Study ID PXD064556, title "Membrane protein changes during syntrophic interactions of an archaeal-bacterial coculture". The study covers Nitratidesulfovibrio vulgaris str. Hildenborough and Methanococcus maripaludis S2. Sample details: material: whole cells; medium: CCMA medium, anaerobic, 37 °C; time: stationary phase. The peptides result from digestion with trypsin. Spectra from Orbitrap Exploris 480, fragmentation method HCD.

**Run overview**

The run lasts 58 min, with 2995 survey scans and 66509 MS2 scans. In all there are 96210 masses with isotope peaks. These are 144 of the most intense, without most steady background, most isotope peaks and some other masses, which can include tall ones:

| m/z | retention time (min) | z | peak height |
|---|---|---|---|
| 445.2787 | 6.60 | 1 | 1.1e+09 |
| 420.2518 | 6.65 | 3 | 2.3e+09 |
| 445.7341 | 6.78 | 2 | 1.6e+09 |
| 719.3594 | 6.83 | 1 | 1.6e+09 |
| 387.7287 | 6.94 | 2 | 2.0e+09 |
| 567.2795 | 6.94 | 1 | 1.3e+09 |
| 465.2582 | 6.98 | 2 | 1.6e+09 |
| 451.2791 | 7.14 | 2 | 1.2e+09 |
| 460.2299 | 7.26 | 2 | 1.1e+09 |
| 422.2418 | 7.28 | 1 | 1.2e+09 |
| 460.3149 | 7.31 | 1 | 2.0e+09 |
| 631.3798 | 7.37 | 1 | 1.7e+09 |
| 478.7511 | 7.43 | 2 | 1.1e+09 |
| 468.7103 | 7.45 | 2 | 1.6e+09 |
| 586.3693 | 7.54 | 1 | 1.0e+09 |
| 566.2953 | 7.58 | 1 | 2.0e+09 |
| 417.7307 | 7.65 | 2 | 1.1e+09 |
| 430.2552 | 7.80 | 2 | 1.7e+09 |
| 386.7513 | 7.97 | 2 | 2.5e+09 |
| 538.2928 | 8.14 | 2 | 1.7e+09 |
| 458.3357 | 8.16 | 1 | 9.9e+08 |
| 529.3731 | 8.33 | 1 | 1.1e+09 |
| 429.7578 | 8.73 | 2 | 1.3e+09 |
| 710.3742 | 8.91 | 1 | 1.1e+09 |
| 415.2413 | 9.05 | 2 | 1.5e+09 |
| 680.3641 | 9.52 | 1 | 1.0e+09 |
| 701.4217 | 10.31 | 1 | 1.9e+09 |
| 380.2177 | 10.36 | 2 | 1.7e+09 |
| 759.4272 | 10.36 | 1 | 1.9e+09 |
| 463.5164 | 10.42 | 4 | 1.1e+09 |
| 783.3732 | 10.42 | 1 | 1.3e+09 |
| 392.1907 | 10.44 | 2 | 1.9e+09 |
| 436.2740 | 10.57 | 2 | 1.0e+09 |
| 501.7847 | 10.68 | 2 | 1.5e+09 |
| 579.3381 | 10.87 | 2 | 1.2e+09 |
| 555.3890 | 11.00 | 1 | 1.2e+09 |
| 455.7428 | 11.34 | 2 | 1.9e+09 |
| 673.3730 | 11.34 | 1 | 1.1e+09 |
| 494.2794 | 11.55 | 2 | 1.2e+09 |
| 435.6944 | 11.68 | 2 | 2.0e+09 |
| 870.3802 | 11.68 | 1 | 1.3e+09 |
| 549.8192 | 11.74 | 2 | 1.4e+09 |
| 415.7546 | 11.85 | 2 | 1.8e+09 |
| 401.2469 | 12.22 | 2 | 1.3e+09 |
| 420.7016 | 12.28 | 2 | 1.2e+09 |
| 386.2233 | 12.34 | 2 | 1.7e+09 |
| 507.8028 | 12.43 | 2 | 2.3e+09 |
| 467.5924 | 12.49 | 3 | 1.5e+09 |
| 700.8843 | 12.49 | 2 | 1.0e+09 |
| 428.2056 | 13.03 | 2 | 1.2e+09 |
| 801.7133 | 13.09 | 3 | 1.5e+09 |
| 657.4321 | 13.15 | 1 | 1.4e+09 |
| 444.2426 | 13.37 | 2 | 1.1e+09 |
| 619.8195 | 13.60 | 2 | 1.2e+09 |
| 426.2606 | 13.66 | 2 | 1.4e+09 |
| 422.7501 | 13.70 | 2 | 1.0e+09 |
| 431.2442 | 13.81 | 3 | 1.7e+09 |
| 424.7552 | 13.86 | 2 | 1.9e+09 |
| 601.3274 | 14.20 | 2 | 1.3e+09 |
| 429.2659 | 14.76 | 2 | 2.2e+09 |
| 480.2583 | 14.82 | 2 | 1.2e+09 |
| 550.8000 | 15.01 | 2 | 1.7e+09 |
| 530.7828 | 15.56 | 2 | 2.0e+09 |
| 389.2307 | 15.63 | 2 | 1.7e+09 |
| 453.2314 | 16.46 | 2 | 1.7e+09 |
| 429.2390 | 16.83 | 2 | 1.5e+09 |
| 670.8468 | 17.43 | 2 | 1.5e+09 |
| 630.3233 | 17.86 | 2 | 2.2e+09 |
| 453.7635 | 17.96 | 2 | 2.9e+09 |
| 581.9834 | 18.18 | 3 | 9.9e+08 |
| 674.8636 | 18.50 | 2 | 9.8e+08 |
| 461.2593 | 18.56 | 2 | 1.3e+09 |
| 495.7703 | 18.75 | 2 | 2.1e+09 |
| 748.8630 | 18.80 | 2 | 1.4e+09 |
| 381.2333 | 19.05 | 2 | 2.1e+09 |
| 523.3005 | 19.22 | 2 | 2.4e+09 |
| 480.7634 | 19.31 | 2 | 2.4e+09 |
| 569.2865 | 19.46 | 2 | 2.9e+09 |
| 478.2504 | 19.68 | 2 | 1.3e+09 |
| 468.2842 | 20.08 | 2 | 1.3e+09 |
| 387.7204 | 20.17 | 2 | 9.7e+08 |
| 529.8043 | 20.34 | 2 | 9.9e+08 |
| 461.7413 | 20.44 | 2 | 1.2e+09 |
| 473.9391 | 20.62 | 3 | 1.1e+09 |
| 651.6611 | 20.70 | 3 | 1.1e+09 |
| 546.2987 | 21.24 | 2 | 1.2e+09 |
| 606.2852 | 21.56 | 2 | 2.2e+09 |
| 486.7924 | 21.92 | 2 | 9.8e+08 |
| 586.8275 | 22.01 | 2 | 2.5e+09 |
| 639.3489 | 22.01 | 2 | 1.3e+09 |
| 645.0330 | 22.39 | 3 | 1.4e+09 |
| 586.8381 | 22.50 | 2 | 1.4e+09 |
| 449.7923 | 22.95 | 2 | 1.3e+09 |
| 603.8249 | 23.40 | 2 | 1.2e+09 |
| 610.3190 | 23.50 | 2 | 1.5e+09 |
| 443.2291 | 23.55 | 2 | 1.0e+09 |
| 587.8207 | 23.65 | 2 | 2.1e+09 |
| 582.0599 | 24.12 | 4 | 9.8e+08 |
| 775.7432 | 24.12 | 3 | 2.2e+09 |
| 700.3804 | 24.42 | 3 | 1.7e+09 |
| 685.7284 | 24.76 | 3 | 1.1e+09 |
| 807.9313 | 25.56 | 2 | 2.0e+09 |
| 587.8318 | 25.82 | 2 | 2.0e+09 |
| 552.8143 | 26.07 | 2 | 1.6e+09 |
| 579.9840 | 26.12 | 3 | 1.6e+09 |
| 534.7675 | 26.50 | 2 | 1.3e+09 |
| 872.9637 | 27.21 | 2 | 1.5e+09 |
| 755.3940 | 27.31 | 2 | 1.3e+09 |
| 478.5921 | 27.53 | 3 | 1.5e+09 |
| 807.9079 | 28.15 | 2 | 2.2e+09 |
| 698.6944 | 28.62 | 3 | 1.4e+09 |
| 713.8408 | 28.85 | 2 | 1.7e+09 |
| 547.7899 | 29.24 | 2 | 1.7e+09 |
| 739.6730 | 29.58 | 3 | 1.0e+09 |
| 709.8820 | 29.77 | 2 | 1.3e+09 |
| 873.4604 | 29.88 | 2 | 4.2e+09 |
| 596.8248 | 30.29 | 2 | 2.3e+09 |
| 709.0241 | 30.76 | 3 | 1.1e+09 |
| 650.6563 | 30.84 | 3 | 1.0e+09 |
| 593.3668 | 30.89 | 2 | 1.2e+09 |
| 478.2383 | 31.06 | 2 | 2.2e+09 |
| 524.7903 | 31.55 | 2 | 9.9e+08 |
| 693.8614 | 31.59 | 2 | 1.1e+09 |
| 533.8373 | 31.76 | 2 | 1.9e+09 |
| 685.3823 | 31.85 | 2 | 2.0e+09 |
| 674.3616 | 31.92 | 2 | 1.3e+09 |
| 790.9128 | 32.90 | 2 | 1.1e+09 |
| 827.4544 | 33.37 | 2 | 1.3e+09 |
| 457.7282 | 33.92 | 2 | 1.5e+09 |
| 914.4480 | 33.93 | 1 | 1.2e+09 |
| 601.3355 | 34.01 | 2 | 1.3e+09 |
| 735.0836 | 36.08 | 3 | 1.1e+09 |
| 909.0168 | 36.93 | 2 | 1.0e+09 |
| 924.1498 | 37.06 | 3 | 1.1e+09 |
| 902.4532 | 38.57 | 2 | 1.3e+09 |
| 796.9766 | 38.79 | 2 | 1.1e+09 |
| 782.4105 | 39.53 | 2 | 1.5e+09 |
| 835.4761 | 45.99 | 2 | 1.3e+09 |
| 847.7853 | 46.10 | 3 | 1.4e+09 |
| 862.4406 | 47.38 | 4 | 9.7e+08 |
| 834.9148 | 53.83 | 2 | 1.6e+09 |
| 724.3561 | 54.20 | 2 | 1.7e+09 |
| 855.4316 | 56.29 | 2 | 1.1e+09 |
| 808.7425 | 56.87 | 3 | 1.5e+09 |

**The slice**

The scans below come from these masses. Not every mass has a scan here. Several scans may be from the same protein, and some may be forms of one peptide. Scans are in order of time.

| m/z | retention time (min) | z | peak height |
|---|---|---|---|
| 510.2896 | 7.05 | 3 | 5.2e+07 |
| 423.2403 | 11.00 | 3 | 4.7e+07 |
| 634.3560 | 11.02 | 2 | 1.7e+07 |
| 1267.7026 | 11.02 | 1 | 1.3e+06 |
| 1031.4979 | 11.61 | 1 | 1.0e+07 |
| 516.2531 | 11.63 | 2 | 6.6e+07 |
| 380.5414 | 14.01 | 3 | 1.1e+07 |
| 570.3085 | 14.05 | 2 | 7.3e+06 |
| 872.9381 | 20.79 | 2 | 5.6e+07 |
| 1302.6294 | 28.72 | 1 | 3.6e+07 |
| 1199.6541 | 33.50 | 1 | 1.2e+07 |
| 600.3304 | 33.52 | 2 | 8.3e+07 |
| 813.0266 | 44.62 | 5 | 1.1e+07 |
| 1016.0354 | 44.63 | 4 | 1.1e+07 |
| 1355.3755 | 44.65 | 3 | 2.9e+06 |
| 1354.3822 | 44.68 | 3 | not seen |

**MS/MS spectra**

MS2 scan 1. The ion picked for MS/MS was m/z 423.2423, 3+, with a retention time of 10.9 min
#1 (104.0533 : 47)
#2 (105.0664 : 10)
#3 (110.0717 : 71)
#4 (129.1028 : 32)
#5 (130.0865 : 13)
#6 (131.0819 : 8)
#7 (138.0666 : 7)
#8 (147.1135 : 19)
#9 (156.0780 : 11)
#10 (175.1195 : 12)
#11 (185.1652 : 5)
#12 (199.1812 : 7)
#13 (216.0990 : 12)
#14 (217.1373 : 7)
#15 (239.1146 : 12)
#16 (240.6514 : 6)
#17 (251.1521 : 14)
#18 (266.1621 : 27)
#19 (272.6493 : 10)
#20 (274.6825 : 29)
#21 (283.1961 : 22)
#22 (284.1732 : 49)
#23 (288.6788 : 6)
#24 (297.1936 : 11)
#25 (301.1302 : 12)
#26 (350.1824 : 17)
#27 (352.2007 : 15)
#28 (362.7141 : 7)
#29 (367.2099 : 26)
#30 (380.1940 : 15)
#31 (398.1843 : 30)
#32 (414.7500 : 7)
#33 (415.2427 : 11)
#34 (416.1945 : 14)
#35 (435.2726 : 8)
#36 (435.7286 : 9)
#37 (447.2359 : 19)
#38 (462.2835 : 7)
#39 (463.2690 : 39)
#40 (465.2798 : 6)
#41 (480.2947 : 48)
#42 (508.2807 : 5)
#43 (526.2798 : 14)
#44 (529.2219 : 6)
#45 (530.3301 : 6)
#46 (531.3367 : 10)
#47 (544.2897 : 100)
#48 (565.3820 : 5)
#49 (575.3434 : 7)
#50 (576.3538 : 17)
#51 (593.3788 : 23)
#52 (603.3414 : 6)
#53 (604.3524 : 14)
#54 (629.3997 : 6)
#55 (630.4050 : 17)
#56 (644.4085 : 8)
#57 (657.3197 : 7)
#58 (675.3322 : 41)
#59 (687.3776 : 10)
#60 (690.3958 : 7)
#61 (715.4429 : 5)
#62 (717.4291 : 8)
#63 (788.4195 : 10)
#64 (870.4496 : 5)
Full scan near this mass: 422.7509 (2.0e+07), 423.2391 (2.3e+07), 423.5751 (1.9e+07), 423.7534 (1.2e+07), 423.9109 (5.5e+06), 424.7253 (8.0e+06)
Peptide call: KTHLIMPYHK
Assignment confidence: very high
Protein: Adenylosuccinate synthetase (purA, Q725K9, Nitratidesulfovibrio vulgaris)
Explained peaks: immonium M 104.0533 | immonium H 110.0717 | y1-H2O 129.1028 | y1-NH3 130.0865 | y1 147.1135 | TH internal 239.1146 | b4 2+ 240.6514 | HL internal 251.1521 | y2-H2O 266.1621 | y4 2+ 272.6493 | y2 284.1732 | b5-NH3 2+ 288.6788 | b5 2+ 297.1936 | YH internal 301.1302 | b3-NH3 350.1824 | THL internal 352.2007 | b6 2+ 362.7141 | b3 367.2099 | PYH internal 398.1843 | y3 447.2359 | b4-H2O 462.2835 | b4-NH3 463.2690 | b4 480.2947 | y4-H2O 526.2798 | MPYH internal 529.2219 | y4 544.2897 | a5 565.3820 | b5-NH3 576.3538 | b5 593.3788 | y5 675.3322 | y6 788.4195

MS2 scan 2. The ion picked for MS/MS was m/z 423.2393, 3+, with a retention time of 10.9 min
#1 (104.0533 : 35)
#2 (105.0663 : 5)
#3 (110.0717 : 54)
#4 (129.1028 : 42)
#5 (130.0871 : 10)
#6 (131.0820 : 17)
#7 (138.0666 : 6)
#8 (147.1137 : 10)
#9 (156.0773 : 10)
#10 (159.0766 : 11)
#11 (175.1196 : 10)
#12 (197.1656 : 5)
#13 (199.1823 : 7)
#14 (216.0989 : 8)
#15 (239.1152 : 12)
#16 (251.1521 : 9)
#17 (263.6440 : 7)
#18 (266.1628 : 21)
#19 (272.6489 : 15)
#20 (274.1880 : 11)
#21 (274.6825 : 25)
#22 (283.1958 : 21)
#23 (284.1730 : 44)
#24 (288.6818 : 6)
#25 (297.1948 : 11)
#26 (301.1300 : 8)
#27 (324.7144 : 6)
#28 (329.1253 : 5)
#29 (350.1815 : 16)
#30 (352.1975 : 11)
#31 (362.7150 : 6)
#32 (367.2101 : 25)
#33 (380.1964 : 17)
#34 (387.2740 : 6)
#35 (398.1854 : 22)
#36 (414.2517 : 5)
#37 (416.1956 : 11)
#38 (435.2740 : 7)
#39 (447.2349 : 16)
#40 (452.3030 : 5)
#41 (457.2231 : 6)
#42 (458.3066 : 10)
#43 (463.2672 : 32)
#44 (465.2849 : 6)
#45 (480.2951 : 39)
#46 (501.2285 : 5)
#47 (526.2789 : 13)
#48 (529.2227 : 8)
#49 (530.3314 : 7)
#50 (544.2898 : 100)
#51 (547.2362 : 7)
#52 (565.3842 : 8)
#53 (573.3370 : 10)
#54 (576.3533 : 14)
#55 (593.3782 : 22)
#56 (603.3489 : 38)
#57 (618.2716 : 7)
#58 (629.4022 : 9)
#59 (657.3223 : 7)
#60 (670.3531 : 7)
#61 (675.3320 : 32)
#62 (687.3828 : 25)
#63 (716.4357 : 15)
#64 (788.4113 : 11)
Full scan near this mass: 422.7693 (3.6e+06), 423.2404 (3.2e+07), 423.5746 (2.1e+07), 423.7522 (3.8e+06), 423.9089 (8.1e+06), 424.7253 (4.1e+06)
The same precursor as scan 1 and at about the same time. The peaks in common include scan 1's b6 2+, y1, y2, y3, y4, y4 2+, y5 and y6.
Peptide call: KTHLIMPYHK
Assignment confidence: very high
Protein: Adenylosuccinate synthetase (purA, Q725K9, Nitratidesulfovibrio vulgaris)
Explained peaks: immonium M 104.0533 | immonium H 110.0717 | y1-H2O 129.1028 | y1-NH3 130.0871 | y1 147.1137 | TH internal 239.1152 | HL internal 251.1521 | y2-H2O 266.1628 | y4 2+ 272.6489 | y2 284.1730 | b5-NH3 2+ 288.6818 | b5 2+ 297.1948 | YH internal 301.1300 | b3-NH3 350.1815 | THL internal 352.1975 | b6 2+ 362.7150 | b3 367.2101 | PYH internal 398.1854 | y3 447.2349 | a4 452.3030 | b4-NH3 463.2672 | THLI internal 465.2849 | b4 480.2951 | y4-H2O 526.2789 | MPYH internal 529.2227 | y4 544.2898 | a5 565.3842 | b5-NH3 576.3533 | b5 593.3782 | y5 675.3320 | y6 788.4113

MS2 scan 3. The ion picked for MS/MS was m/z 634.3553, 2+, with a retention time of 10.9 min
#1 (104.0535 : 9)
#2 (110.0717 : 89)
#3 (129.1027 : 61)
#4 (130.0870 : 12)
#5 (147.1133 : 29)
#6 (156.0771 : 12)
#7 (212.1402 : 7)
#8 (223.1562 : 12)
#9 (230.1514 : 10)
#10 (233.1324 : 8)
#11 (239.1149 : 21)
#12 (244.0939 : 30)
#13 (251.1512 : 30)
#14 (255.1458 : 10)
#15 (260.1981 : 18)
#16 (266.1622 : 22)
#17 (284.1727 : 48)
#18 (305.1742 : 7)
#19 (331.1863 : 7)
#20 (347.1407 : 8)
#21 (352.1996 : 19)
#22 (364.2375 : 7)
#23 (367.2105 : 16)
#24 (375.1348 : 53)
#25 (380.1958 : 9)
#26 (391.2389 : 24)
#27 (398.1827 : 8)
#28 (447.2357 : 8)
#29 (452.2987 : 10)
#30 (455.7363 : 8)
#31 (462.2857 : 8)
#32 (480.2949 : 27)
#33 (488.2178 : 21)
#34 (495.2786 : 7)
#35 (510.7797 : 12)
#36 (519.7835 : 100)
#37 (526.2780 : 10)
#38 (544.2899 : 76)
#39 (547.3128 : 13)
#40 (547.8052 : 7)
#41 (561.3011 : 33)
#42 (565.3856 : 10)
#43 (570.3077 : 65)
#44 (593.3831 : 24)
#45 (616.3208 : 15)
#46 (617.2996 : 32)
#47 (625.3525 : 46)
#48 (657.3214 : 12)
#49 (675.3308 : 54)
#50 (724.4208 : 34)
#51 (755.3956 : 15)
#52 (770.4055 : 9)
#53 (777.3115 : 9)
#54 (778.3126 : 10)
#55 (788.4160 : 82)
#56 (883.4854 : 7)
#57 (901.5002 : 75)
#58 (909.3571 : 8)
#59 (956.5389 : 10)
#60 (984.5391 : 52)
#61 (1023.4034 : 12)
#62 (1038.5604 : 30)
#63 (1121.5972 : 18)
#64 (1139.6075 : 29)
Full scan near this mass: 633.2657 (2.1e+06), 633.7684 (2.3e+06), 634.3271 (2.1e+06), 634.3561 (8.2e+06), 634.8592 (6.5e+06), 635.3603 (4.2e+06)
Same neutral mass as scan 2, at another charge and at about the same time. Recurring here: scan 2's b4, b5, y1, y2, y3, y4, y5 and y6.
Peptide call: KTHLIMPYHK
Assignment confidence: very high
Protein: Adenylosuccinate synthetase (purA, Q725K9, Nitratidesulfovibrio vulgaris)
Explained peaks: immonium M 104.0535 | immonium H 110.0717 | y1-H2O 129.1027 | y1-NH3 130.0870 | y1 147.1133 | b2-H2O 212.1402 | HL-CO internal 223.1562 | b2 230.1514 | TH internal 239.1149 | HL internal 251.1512 | y2-H2O 266.1622 | y2 284.1727 | THL internal 352.1996 | HLI internal 364.2375 | b3 367.2105 | PYH internal 398.1827 | y3 447.2357 | a4 452.2987 | b4-H2O 462.2857 | b4 480.2949 | HLIM internal 495.2786 | y8 2+ 519.7835 | y4-H2O 526.2780 | y4 544.2899 | b9 2+ 561.3011 | a5 565.3856 | y9 2+ 570.3077 | b5 593.3831 | precursor-H2O 2+ 625.3525 | y5 675.3308 | b6 724.4208 | y6 788.4160 | y7 901.5002 | a8 956.5389 | b8 984.5391 | y8 1038.5604 | b9 1121.5972 | y9 1139.6075

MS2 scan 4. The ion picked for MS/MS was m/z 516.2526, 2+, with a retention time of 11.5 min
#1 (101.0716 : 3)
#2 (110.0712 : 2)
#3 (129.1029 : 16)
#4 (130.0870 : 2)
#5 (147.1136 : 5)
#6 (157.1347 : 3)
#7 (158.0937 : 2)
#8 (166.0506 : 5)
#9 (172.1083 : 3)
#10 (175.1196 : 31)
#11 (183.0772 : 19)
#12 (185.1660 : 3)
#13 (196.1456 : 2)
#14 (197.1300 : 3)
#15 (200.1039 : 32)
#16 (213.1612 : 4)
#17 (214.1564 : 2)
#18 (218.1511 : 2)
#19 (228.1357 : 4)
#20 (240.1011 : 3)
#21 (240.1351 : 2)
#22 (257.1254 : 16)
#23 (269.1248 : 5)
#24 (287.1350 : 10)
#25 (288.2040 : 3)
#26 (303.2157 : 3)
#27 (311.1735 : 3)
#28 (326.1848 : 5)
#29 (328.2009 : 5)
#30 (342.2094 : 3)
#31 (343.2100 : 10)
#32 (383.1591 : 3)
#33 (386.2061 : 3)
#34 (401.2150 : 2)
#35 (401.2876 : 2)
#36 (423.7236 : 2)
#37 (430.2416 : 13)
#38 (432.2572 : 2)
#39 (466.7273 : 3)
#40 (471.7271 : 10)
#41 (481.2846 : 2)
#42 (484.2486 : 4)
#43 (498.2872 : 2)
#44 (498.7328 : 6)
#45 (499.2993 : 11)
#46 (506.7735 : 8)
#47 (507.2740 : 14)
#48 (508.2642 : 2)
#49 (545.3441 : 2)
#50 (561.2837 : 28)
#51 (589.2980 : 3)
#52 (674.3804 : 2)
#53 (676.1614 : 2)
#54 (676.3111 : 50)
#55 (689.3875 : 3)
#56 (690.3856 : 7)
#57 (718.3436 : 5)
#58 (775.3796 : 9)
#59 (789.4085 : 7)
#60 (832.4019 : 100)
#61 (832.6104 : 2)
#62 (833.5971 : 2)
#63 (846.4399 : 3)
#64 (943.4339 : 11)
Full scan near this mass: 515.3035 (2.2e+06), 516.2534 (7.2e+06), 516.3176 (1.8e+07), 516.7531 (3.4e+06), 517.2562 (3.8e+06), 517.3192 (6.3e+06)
Peptide call: AQGVDMSPAR
Assignment confidence: very high
Protein: Adenylosuccinate synthetase (purA, Q725K9, Nitratidesulfovibrio vulgaris)
Explained peaks: immonium Q 101.0716 | y1-NH3 158.0937 | a2 172.1083 | y1 175.1196 | b2-NH3 183.0772 | b2 200.1039 | b3-NH3 240.1011 | b3 257.1254 | y3-NH3 326.1848 | y3 343.2100 | y4 430.2416 | y9-H2O 2+ 471.7271 | y5 561.2837 | y6 676.3111 | y7 775.3796 | y8 832.4019 | y9-NH3 943.4339

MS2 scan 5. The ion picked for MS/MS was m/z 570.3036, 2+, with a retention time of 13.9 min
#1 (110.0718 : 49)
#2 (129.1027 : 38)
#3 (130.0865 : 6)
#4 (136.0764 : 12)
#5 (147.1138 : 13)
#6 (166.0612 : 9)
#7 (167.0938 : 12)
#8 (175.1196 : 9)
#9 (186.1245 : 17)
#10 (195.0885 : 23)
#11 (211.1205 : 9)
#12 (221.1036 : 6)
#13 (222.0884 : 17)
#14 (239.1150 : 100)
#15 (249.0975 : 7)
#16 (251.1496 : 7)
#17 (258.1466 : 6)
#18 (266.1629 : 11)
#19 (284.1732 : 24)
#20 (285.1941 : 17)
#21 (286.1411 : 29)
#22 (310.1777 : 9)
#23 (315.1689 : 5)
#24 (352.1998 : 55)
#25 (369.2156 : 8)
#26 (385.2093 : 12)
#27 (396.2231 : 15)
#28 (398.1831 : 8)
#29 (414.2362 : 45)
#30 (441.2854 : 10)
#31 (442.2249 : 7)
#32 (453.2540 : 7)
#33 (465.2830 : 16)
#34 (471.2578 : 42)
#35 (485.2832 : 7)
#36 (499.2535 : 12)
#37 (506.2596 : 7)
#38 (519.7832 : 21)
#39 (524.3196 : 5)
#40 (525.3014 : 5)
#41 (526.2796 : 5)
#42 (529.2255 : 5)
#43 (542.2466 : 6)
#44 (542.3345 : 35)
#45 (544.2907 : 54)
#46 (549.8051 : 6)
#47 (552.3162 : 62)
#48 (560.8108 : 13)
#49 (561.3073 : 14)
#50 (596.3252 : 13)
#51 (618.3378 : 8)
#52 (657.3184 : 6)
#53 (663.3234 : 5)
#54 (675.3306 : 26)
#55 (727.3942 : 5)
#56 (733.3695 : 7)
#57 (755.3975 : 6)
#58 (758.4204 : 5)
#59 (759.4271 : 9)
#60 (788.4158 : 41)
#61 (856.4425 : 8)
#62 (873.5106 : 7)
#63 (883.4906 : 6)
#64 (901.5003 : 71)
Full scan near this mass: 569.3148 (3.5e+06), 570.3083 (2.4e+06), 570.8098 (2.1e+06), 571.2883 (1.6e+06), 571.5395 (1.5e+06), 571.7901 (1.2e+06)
Compared with scan 3, the neutral mass is about 128.10 Da lighter. Shared peaks include that scan's y1, y2, y4, y5, y6, y7 and y8 2+. Moved by the same mass: scan 3's b4 to 352.1998 (b3 here), b5 to 465.2830 (b4 here), b6 to 596.3252 (b5 here), b8 to 856.4425 (b7 here).
Peptide call: THLIMPYHK
Assignment confidence: high
Protein: Adenylosuccinate synthetase (purA, Q725K9, Nitratidesulfovibrio vulgaris)
Explained peaks: immonium H 110.0718 | y1-H2O 129.1027 | y1-NH3 130.0865 | immonium Y 136.0764 | y1 147.1138 | a2 211.1205 | b2-H2O 221.1036 | b2 239.1150 | HL internal 251.1496 | y2-H2O 266.1629 | y2 284.1732 | b3 352.1998 | PYH internal 398.1831 | b4 465.2830 | y8 2+ 519.7832 | y4-H2O 526.2796 | MPYH internal 529.2255 | y4 544.2907 | precursor-H2O 2+ 561.3073 | b5 596.3252 | y5 675.3306 | y6 788.4158 | b7 856.4425 | y7 901.5003

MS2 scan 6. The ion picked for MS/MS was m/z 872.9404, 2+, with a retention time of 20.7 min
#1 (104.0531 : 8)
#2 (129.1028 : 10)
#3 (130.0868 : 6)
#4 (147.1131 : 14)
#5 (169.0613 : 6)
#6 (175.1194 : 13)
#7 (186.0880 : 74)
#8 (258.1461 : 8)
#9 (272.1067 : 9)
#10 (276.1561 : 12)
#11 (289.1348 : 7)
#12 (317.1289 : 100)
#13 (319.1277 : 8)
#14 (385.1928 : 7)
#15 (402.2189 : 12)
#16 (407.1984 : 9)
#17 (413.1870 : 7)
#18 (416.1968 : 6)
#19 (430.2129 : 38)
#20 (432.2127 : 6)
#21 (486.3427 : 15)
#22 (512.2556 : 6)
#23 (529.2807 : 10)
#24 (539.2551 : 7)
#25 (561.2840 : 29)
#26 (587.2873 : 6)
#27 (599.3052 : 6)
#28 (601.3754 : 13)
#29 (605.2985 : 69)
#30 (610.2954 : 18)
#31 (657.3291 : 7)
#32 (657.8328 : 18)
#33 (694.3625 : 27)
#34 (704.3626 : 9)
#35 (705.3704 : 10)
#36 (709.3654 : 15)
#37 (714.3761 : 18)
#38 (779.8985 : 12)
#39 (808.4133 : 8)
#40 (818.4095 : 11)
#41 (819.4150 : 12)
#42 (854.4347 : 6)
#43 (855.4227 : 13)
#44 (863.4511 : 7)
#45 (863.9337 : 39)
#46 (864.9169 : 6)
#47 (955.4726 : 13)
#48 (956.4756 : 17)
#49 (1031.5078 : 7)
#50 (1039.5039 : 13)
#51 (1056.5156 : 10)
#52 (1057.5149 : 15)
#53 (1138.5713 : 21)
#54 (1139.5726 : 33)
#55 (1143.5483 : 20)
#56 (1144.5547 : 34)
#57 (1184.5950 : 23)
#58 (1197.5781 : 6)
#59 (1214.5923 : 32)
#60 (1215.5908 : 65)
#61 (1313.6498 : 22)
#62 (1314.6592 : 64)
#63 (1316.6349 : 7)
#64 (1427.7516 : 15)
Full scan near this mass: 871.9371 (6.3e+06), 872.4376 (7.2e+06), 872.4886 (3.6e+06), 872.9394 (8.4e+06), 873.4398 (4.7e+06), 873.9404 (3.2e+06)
Peptide call: EIDSLRAQGVDMSPAR
Assignment confidence: moderate
Protein: Adenylosuccinate synthetase (purA, Q725K9, Nitratidesulfovibrio vulgaris), if the peptide is right
Explained peaks: immonium M 104.0531 | y1 175.1194 | y5 561.2840 | y13 2+ 694.3625 | b6 714.3761 | y15 2+ 808.4133 | precursor-H2O 2+ 863.9337 | b11 1184.5950
Probable second peptide in the scan: ANMIVASTHNVPTMEK [z=2] - y1 147.1131 | b2 186.0880 | y2 276.1561 | b3 317.1289 | y3 407.1984 | b4 430.2129 | b5 529.2807 | y5 605.2985 | y6 704.3626 | y7 818.4095 | y8 955.4726 | b10 1039.5039 | y9 1056.5156 | b11 1138.5713 | y10 1143.5483 | y11 1214.5923 | y12 1313.6498

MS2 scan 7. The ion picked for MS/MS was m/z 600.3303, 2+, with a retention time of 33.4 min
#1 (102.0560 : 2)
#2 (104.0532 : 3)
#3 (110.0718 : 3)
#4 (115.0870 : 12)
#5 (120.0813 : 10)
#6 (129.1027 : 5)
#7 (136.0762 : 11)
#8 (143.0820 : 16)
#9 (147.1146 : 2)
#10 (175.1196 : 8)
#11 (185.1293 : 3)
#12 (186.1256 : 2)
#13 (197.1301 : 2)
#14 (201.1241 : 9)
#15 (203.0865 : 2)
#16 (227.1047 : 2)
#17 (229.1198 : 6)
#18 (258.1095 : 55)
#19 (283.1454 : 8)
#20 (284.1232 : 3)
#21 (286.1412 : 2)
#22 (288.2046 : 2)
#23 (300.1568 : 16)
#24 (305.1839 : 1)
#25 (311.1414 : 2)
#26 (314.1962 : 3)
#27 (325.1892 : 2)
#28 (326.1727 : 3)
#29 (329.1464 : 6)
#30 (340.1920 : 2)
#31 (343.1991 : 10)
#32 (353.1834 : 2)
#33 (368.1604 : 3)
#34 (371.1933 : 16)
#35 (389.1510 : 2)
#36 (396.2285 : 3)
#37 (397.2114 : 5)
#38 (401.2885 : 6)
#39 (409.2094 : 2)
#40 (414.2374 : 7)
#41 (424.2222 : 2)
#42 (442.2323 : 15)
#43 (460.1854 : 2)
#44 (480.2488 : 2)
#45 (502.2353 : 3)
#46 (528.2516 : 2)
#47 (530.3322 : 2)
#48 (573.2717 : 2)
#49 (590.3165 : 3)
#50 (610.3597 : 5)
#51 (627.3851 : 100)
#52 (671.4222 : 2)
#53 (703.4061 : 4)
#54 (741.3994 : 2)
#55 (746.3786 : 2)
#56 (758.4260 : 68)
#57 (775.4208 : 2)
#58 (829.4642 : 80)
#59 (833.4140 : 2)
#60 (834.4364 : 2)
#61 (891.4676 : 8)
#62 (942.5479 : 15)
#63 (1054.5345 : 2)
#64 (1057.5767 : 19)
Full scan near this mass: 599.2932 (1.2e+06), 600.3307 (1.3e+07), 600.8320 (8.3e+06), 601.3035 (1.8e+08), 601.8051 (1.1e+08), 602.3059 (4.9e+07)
Peptide call: AADLAMPELLR
Assignment confidence: very high
Protein: Adenylosuccinate synthetase (purA, Q725K9, Nitratidesulfovibrio vulgaris)
Explained peaks: immonium E 102.0560 | immonium M 104.0532 | a2 115.0870 | b2 143.0820 | y1 175.1196 | LA internal 185.1293 | DL-CO internal 201.1241 | AM internal 203.0865 | PE internal 227.1047 | DL internal 229.1198 | b3 258.1095 | y2 288.2046 | ADL internal 300.1568 | y5 2+ 314.1962 | a4 343.1991 | b4-H2O 353.1834 | b4 371.1933 | y3 401.2885 | a5 414.2374 | b5-H2O 424.2222 | b5 442.2323 | y4 530.3322 | b6 573.2717 | y5-NH3 610.3597 | y5 627.3851 | y6-NH3 741.3994 | y6 758.4260 | y7 829.4642 | y8 942.5479 | y9 1057.5767
Probable second peptide in the scan: FYGMLGDLASK [z=2] - y1 147.1146 | y3 305.1839 | b2 311.1414 | b3 368.1604 | y6 590.3165 | y7 703.4061 | y8 834.4364 | y9 891.4676 | y10 1054.5345

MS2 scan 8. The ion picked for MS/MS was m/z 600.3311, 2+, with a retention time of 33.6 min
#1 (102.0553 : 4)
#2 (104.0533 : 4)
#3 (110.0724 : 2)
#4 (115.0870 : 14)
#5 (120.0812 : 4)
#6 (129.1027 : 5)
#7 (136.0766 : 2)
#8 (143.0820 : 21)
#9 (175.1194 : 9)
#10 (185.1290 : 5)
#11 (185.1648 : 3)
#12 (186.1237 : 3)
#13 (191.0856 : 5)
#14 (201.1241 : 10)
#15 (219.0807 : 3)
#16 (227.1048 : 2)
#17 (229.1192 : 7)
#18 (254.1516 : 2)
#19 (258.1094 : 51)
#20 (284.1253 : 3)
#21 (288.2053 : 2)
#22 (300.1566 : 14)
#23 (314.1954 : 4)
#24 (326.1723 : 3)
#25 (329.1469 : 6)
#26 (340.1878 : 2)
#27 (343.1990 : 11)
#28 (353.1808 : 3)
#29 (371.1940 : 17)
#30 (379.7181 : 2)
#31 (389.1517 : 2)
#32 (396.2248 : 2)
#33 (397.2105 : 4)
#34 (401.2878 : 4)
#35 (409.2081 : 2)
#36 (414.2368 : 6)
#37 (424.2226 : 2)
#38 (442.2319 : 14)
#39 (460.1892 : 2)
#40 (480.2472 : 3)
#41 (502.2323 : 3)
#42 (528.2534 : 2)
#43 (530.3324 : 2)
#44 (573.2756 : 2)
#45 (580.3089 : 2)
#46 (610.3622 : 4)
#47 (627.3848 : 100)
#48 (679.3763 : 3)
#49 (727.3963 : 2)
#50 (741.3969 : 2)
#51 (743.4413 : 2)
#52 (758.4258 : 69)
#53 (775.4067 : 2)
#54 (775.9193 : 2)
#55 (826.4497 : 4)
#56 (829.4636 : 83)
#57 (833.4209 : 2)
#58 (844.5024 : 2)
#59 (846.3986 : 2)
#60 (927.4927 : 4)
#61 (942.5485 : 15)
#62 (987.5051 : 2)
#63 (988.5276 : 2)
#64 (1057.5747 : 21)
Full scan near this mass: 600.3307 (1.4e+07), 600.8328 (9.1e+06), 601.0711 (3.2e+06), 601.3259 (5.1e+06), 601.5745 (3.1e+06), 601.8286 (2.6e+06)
Same precursor as scan 7 and at about the same time. The peaks in common include scan 7's y3, y4, y5, y5 2+, y6, y7, y8 and y9.
Peptide call: AADLAMPELLR
Assignment confidence: very high
Protein: Adenylosuccinate synthetase (purA, Q725K9, Nitratidesulfovibrio vulgaris)
Explained peaks: immonium E 102.0553 | immonium M 104.0533 | a2 115.0870 | b2 143.0820 | y1 175.1194 | LA internal 185.1290 | DL-CO internal 201.1241 | PE internal 227.1048 | DL internal 229.1192 | b3 258.1094 | y2 288.2053 | ADL internal 300.1566 | y5 2+ 314.1954 | PEL internal 340.1878 | a4 343.1990 | b4-H2O 353.1808 | b4 371.1940 | y6 2+ 379.7181 | y3 401.2878 | a5 414.2368 | b5-H2O 424.2226 | b5 442.2319 | y4 530.3324 | b6 573.2756 | y5-NH3 610.3622 | y5 627.3848 | y6-NH3 741.3969 | y6 758.4258 | y7 829.4636 | y8 942.5485 | y9 1057.5747

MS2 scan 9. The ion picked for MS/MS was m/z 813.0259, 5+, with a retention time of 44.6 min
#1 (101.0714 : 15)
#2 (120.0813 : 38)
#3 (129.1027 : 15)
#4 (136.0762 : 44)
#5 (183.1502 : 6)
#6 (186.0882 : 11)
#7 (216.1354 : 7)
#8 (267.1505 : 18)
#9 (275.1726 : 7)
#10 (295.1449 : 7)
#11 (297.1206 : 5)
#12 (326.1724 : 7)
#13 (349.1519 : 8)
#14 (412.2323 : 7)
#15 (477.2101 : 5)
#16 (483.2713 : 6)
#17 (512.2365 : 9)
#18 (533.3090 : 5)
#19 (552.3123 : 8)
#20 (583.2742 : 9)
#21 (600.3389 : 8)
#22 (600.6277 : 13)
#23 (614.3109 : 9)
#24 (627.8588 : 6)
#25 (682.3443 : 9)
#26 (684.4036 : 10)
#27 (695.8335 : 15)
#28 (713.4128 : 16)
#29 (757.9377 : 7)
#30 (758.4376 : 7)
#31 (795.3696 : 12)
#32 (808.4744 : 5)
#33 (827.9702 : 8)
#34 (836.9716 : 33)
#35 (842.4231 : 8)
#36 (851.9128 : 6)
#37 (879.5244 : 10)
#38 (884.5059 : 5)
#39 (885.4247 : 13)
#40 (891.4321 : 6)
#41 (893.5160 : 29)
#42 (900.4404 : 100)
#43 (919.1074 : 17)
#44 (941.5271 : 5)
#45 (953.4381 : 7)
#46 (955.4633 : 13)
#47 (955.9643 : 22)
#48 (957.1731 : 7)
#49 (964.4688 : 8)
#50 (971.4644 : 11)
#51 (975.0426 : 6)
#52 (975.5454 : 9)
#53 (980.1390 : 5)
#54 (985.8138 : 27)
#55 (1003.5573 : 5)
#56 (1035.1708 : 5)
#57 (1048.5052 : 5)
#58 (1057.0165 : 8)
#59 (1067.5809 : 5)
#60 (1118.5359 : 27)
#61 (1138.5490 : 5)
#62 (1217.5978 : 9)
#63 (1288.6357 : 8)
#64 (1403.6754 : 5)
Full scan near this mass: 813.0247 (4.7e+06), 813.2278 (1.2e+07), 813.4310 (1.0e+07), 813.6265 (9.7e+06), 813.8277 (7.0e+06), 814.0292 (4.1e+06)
Peptide call: SKIEAALVEKNALFTGLYGQQPLDADAVFEEVMAHGAK
Assignment confidence: very high
Protein: Adenylosuccinate synthetase (purA, Q725K9, Nitratidesulfovibrio vulgaris)
Explained peaks: immonium Q 101.0714 | immonium F 120.0813 | y1-H2O 129.1027 | immonium Y 136.0762 | NA internal 186.0882 | b2 216.1354 | y3 275.1726 | PLD internal 326.1724 | YGQ internal 349.1519 | y4 412.2323 | YGQQ internal 477.2101 | y5 483.2713 | PLDAD internal 512.2365 | PLDADA internal 583.2742 | b6 600.3389 | y17 3+ 600.6277 | y6 614.3109 | b12 2+ 627.8588 | b13 2+ 684.4036 | b14 2+ 757.9377 | b14 2+ isotope 758.4376 | y15 2+ 795.3696 | b16-H2O 2+ 827.9702 | b16 2+ 836.9716 | y8 842.4231 | y16 2+ 851.9128 | b17-H2O 2+ 884.5059 | y17-H2O 2+ 891.4321 | b17 2+ 893.5160 | y17 2+ 900.4404 | b9 941.5271 | y18-H2O 2+ 955.4633 | y18-NH3 2+ 955.9643 | y18 2+ 964.4688 | y9 971.4644 | b18 2+ 975.0426 | b18 2+ isotope 975.5454 | b19 2+ 1003.5573 | y20-NH3 2+ 1048.5052 | y20 2+ 1057.0165 | b20 2+ 1067.5809 | y10 1118.5359 | y21 2+ 1138.5490 | y11 1217.5978 | y12 1288.6357 | y13 1403.6754

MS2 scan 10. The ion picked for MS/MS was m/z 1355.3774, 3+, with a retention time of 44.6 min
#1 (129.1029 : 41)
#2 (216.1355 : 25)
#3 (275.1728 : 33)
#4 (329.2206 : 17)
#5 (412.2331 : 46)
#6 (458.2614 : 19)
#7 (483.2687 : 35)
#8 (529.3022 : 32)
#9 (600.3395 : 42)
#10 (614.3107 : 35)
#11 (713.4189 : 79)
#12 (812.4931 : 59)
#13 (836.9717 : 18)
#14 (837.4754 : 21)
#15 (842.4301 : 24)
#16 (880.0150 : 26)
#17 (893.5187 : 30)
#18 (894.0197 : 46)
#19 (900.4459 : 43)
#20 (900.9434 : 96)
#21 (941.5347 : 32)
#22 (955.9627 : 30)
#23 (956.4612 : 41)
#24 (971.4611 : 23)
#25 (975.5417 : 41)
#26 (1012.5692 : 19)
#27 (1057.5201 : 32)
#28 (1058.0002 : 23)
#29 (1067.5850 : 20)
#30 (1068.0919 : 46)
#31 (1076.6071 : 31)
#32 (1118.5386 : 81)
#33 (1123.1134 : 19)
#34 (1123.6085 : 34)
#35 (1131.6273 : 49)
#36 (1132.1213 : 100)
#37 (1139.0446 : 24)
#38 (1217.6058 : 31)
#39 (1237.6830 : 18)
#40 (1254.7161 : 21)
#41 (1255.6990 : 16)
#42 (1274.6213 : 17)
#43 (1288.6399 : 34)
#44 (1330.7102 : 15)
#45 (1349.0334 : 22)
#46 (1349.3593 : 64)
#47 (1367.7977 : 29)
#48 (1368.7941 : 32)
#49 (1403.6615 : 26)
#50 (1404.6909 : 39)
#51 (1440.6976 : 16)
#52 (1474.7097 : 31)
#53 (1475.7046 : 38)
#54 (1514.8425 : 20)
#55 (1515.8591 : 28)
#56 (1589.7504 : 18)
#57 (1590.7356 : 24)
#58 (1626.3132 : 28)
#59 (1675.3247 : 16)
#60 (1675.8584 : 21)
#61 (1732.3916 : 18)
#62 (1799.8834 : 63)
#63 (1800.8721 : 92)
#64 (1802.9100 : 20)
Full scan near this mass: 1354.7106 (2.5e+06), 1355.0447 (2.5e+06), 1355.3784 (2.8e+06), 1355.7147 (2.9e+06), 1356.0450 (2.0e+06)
Peptide call: SKIEAALVEKNALFTGLYGQQ[+0.9840]PLDADAVFEEVMAHGAK picked at isotope +2
Assignment confidence: moderate
Next best: SKIEAALVEKNALFTGLYGQ[+0.9840]QPLDADAVFEEVMAHGAK picked at isotope +2 (very low)
Protein: Adenylosuccinate synthetase (purA, Q725K9, Nitratidesulfovibrio vulgaris)
Explained peaks, assuming the first: y1-H2O 129.1029 | b2 216.1355 | y3 275.1728 | b3 329.2206 | y4 412.2331 | b4 458.2614 | y5 483.2687 | b5 529.3022 | b6 600.3395 | y6 614.3107 | b7 713.4189 | b8 812.4931 | b16 2+ 836.9717 | b16 2+ isotope 837.4754 | y8 842.4301 | b17 2+ 893.5187 | b17 2+ isotope 894.0197 | y17 2+ 900.4459 | y17 2+ isotope 900.9434 | b9 941.5347 | y18-H2O 2+ 955.9627 | y18-NH3 2+ 956.4612 | y9 971.4611 | y20 2+ 1057.5201 | b20 2+ 1067.5850 | b20 2+ isotope 1068.0919 | y10 1118.5386 | b21-H2O 2+ 1123.1134 | b21-NH3 2+ 1123.6085 | b21 2+ 1132.1213 | y21 2+ 1139.0446 | y11 1217.6058 | b12-NH3 1237.6830 | b12 1254.7161 | y24 2+ 1274.6213 | y12 1288.6399 | precursor-NH3 3+ 1349.0334 | precursor-NH3 3+ isotope 1349.3593 | b13 1367.7977 | b13 isotope 1368.7941 | y13 1403.6615 | y26 2+ 1404.6909 | y14 1474.7097 | y14 isotope 1475.7046 | b14 1514.8425 | y15 1589.7504 | y17 1799.8834 | y17 isotope 1800.8721 | y34 2+ 1802.9100

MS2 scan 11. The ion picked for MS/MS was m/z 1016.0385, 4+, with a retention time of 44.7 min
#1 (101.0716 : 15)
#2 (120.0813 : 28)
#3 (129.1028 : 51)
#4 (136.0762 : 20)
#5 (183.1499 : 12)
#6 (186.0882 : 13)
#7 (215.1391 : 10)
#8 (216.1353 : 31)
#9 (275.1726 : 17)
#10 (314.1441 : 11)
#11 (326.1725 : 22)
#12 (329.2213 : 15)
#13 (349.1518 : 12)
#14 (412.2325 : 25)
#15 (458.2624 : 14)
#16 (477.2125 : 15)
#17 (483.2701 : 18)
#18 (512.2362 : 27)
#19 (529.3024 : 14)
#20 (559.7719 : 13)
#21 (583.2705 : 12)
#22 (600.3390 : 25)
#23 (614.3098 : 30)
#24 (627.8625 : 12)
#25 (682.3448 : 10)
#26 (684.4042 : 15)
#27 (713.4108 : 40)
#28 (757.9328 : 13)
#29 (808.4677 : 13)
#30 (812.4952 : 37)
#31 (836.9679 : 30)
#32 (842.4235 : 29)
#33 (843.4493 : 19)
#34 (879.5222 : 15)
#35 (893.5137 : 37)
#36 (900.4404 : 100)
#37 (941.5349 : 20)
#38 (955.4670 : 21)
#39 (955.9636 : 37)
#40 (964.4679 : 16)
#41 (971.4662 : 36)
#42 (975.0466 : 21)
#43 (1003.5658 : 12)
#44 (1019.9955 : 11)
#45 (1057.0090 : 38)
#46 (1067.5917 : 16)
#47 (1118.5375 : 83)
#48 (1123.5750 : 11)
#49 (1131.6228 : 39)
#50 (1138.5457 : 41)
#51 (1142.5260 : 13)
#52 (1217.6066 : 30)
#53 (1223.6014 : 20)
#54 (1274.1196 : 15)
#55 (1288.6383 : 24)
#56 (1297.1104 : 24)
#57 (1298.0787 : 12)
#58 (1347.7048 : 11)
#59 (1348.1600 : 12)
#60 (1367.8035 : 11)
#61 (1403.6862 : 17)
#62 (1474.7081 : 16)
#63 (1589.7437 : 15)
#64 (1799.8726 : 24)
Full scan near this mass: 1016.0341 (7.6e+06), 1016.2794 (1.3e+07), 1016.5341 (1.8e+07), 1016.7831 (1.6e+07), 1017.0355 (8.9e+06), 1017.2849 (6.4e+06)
Same neutral mass as scan 9, in a different charge state and at about the same time. Shared peaks include scan 9's y10, y11, y12, y13, y17 2+, y18 2+, y20 2+ and y21 2+.
Peptide call: SKIEAALVEKNALFTGLYGQQPLDADAVFEEVMAHGAK
Assignment confidence: high
Protein: Adenylosuccinate synthetase (purA, Q725K9, Nitratidesulfovibrio vulgaris)
Explained peaks: immonium Q 101.0716 | immonium F 120.0813 | y1-H2O 129.1028 | immonium Y 136.0762 | NA internal 186.0882 | b2 216.1353 | y3 275.1726 | PLD internal 326.1725 | b3 329.2213 | YGQ internal 349.1518 | y4 412.2325 | b4 458.2624 | YGQQ internal 477.2125 | y5 483.2701 | PLDAD internal 512.2362 | b5 529.3024 | y10 2+ 559.7719 | b6 600.3390 | y6 614.3098 | b12 2+ 627.8625 | b13 2+ 684.4042 | b14 2+ 757.9328 | b15 2+ 808.4677 | b8 812.4952 | b16 2+ 836.9679 | y8 842.4235 | b17 2+ 893.5137 | y17 2+ 900.4404 | b9 941.5349 | y18-H2O 2+ 955.4670 | y18-NH3 2+ 955.9636 | y18 2+ 964.4679 | y9 971.4662 | b18 2+ 975.0466 | b19 2+ 1003.5658 | y19-NH3 2+ 1019.9955 | y20 2+ 1057.0090 | b20 2+ 1067.5917 | y10 1118.5375 | b21 2+ 1131.6228 | y21 2+ 1138.5457 | y11 1217.6066 | y23 2+ 1223.6014 | y24 2+ 1274.1196 | y12 1288.6383 | b13 1367.8035 | y13 1403.6862 | y14 1474.7081 | y15 1589.7437 | y17 1799.8726

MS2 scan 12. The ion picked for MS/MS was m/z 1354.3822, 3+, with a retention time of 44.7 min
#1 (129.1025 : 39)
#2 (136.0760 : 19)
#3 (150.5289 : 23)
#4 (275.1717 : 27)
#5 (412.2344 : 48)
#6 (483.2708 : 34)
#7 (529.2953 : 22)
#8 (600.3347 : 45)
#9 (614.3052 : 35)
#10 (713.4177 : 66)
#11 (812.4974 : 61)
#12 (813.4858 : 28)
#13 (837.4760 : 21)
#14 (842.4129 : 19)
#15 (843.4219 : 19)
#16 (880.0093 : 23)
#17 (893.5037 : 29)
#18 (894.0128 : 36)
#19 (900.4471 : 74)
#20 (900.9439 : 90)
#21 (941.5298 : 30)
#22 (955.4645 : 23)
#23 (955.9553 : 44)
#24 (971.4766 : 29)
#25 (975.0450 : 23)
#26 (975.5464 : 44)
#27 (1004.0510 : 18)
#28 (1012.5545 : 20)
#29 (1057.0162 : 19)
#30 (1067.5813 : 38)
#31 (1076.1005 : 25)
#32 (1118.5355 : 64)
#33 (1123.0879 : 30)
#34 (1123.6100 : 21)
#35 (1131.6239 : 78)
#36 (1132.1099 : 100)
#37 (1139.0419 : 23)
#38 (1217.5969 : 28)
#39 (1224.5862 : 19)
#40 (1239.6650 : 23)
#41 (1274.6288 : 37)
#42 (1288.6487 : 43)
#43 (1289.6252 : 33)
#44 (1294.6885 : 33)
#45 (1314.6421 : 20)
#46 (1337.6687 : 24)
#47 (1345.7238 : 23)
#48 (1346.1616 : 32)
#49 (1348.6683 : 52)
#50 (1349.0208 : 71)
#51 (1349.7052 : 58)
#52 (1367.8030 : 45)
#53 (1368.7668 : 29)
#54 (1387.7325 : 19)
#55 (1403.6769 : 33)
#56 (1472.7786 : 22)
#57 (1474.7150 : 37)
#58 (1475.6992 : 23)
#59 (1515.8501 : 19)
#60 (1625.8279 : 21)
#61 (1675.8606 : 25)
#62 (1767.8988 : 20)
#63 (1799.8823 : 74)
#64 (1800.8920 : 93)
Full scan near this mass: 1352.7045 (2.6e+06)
The same neutral mass as scan 11, at another charge and at about the same time. Shared peaks include scan 11's y10, y11, y12, y13, y14, y17, y17 2+ and y20 2+.
Peptide call: SKIEAALVEKNALFTGLYGQQPLDADAVFEEVMAHGAK
Assignment confidence: high
Protein: Adenylosuccinate synthetase (purA, Q725K9, Nitratidesulfovibrio vulgaris)
Explained peaks: y1-H2O 129.1025 | immonium Y 136.0760 | y3 275.1717 | y4 412.2344 | y5 483.2708 | b5 529.2953 | b6 600.3347 | y6 614.3052 | b7 713.4177 | b8 812.4974 | y8 842.4129 | y8 isotope 843.4219 | b17 2+ 893.5037 | b17 2+ isotope 894.0128 | y17 2+ 900.4471 | y17 2+ isotope 900.9439 | b9 941.5298 | y18-H2O 2+ 955.4645 | y18-NH3 2+ 955.9553 | y9 971.4766 | b18 2+ 975.0450 | b18 2+ isotope 975.5464 | y20 2+ 1057.0162 | b20 2+ 1067.5813 | y10 1118.5355 | b21-NH3 2+ 1123.0879 | b21 2+ 1131.6239 | y11 1217.5969 | y12 1288.6487 | precursor-NH3 3+ 1348.6683 | b13 1367.8030 | y13 1403.6769 | y14 1474.7150 | y17 1799.8823 | y17 isotope 1800.8920

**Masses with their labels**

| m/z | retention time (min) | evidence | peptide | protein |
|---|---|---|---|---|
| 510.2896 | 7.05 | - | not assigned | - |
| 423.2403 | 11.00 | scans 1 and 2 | KTHLIMPYHK | purA |
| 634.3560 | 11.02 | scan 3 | KTHLIMPYHK | purA |
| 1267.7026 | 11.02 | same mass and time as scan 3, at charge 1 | KTHLIMPYHK | purA |
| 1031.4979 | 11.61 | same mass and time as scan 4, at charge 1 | AQGVDMSPAR | purA |
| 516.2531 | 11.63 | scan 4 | AQGVDMSPAR | purA |
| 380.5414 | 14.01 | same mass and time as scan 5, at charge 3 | THLIMPYHK | purA |
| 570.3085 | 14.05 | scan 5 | THLIMPYHK | purA |
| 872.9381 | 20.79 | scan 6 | EIDSLRAQGVDMSPAR (uncertain) | purA, if the peptide is right |
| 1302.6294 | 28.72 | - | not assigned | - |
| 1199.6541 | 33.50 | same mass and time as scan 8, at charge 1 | AADLAMPELLR | purA |
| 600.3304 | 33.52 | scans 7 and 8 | AADLAMPELLR | purA |
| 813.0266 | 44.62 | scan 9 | SKIEAALVEKNALFTGLYGQQPLDADAVFEEVMAHGAK | purA |
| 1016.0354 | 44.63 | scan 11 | SKIEAALVEKNALFTGLYGQQPLDADAVFEEVMAHGAK | purA |
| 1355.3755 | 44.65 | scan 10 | SKIEAALVEKNALFTGLYGQQ[+0.9840]PLDADAVFEEVMAHGAK picked at isotope +2 (uncertain) | purA |
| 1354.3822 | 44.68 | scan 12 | SKIEAALVEKNALFTGLYGQQPLDADAVFEEVMAHGAK | purA |

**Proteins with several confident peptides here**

- Scans 1, 2, 3, 4, 5, 7, 8, 9, 10, 11 and 12: 5 peptides of Adenylosuccinate synthetase (purA, Q725K9, Nitratidesulfovibrio vulgaris). These scans cover residues 88-97, 103-112 and 150-198 of its 426 residues. Scan 6 may belong here too.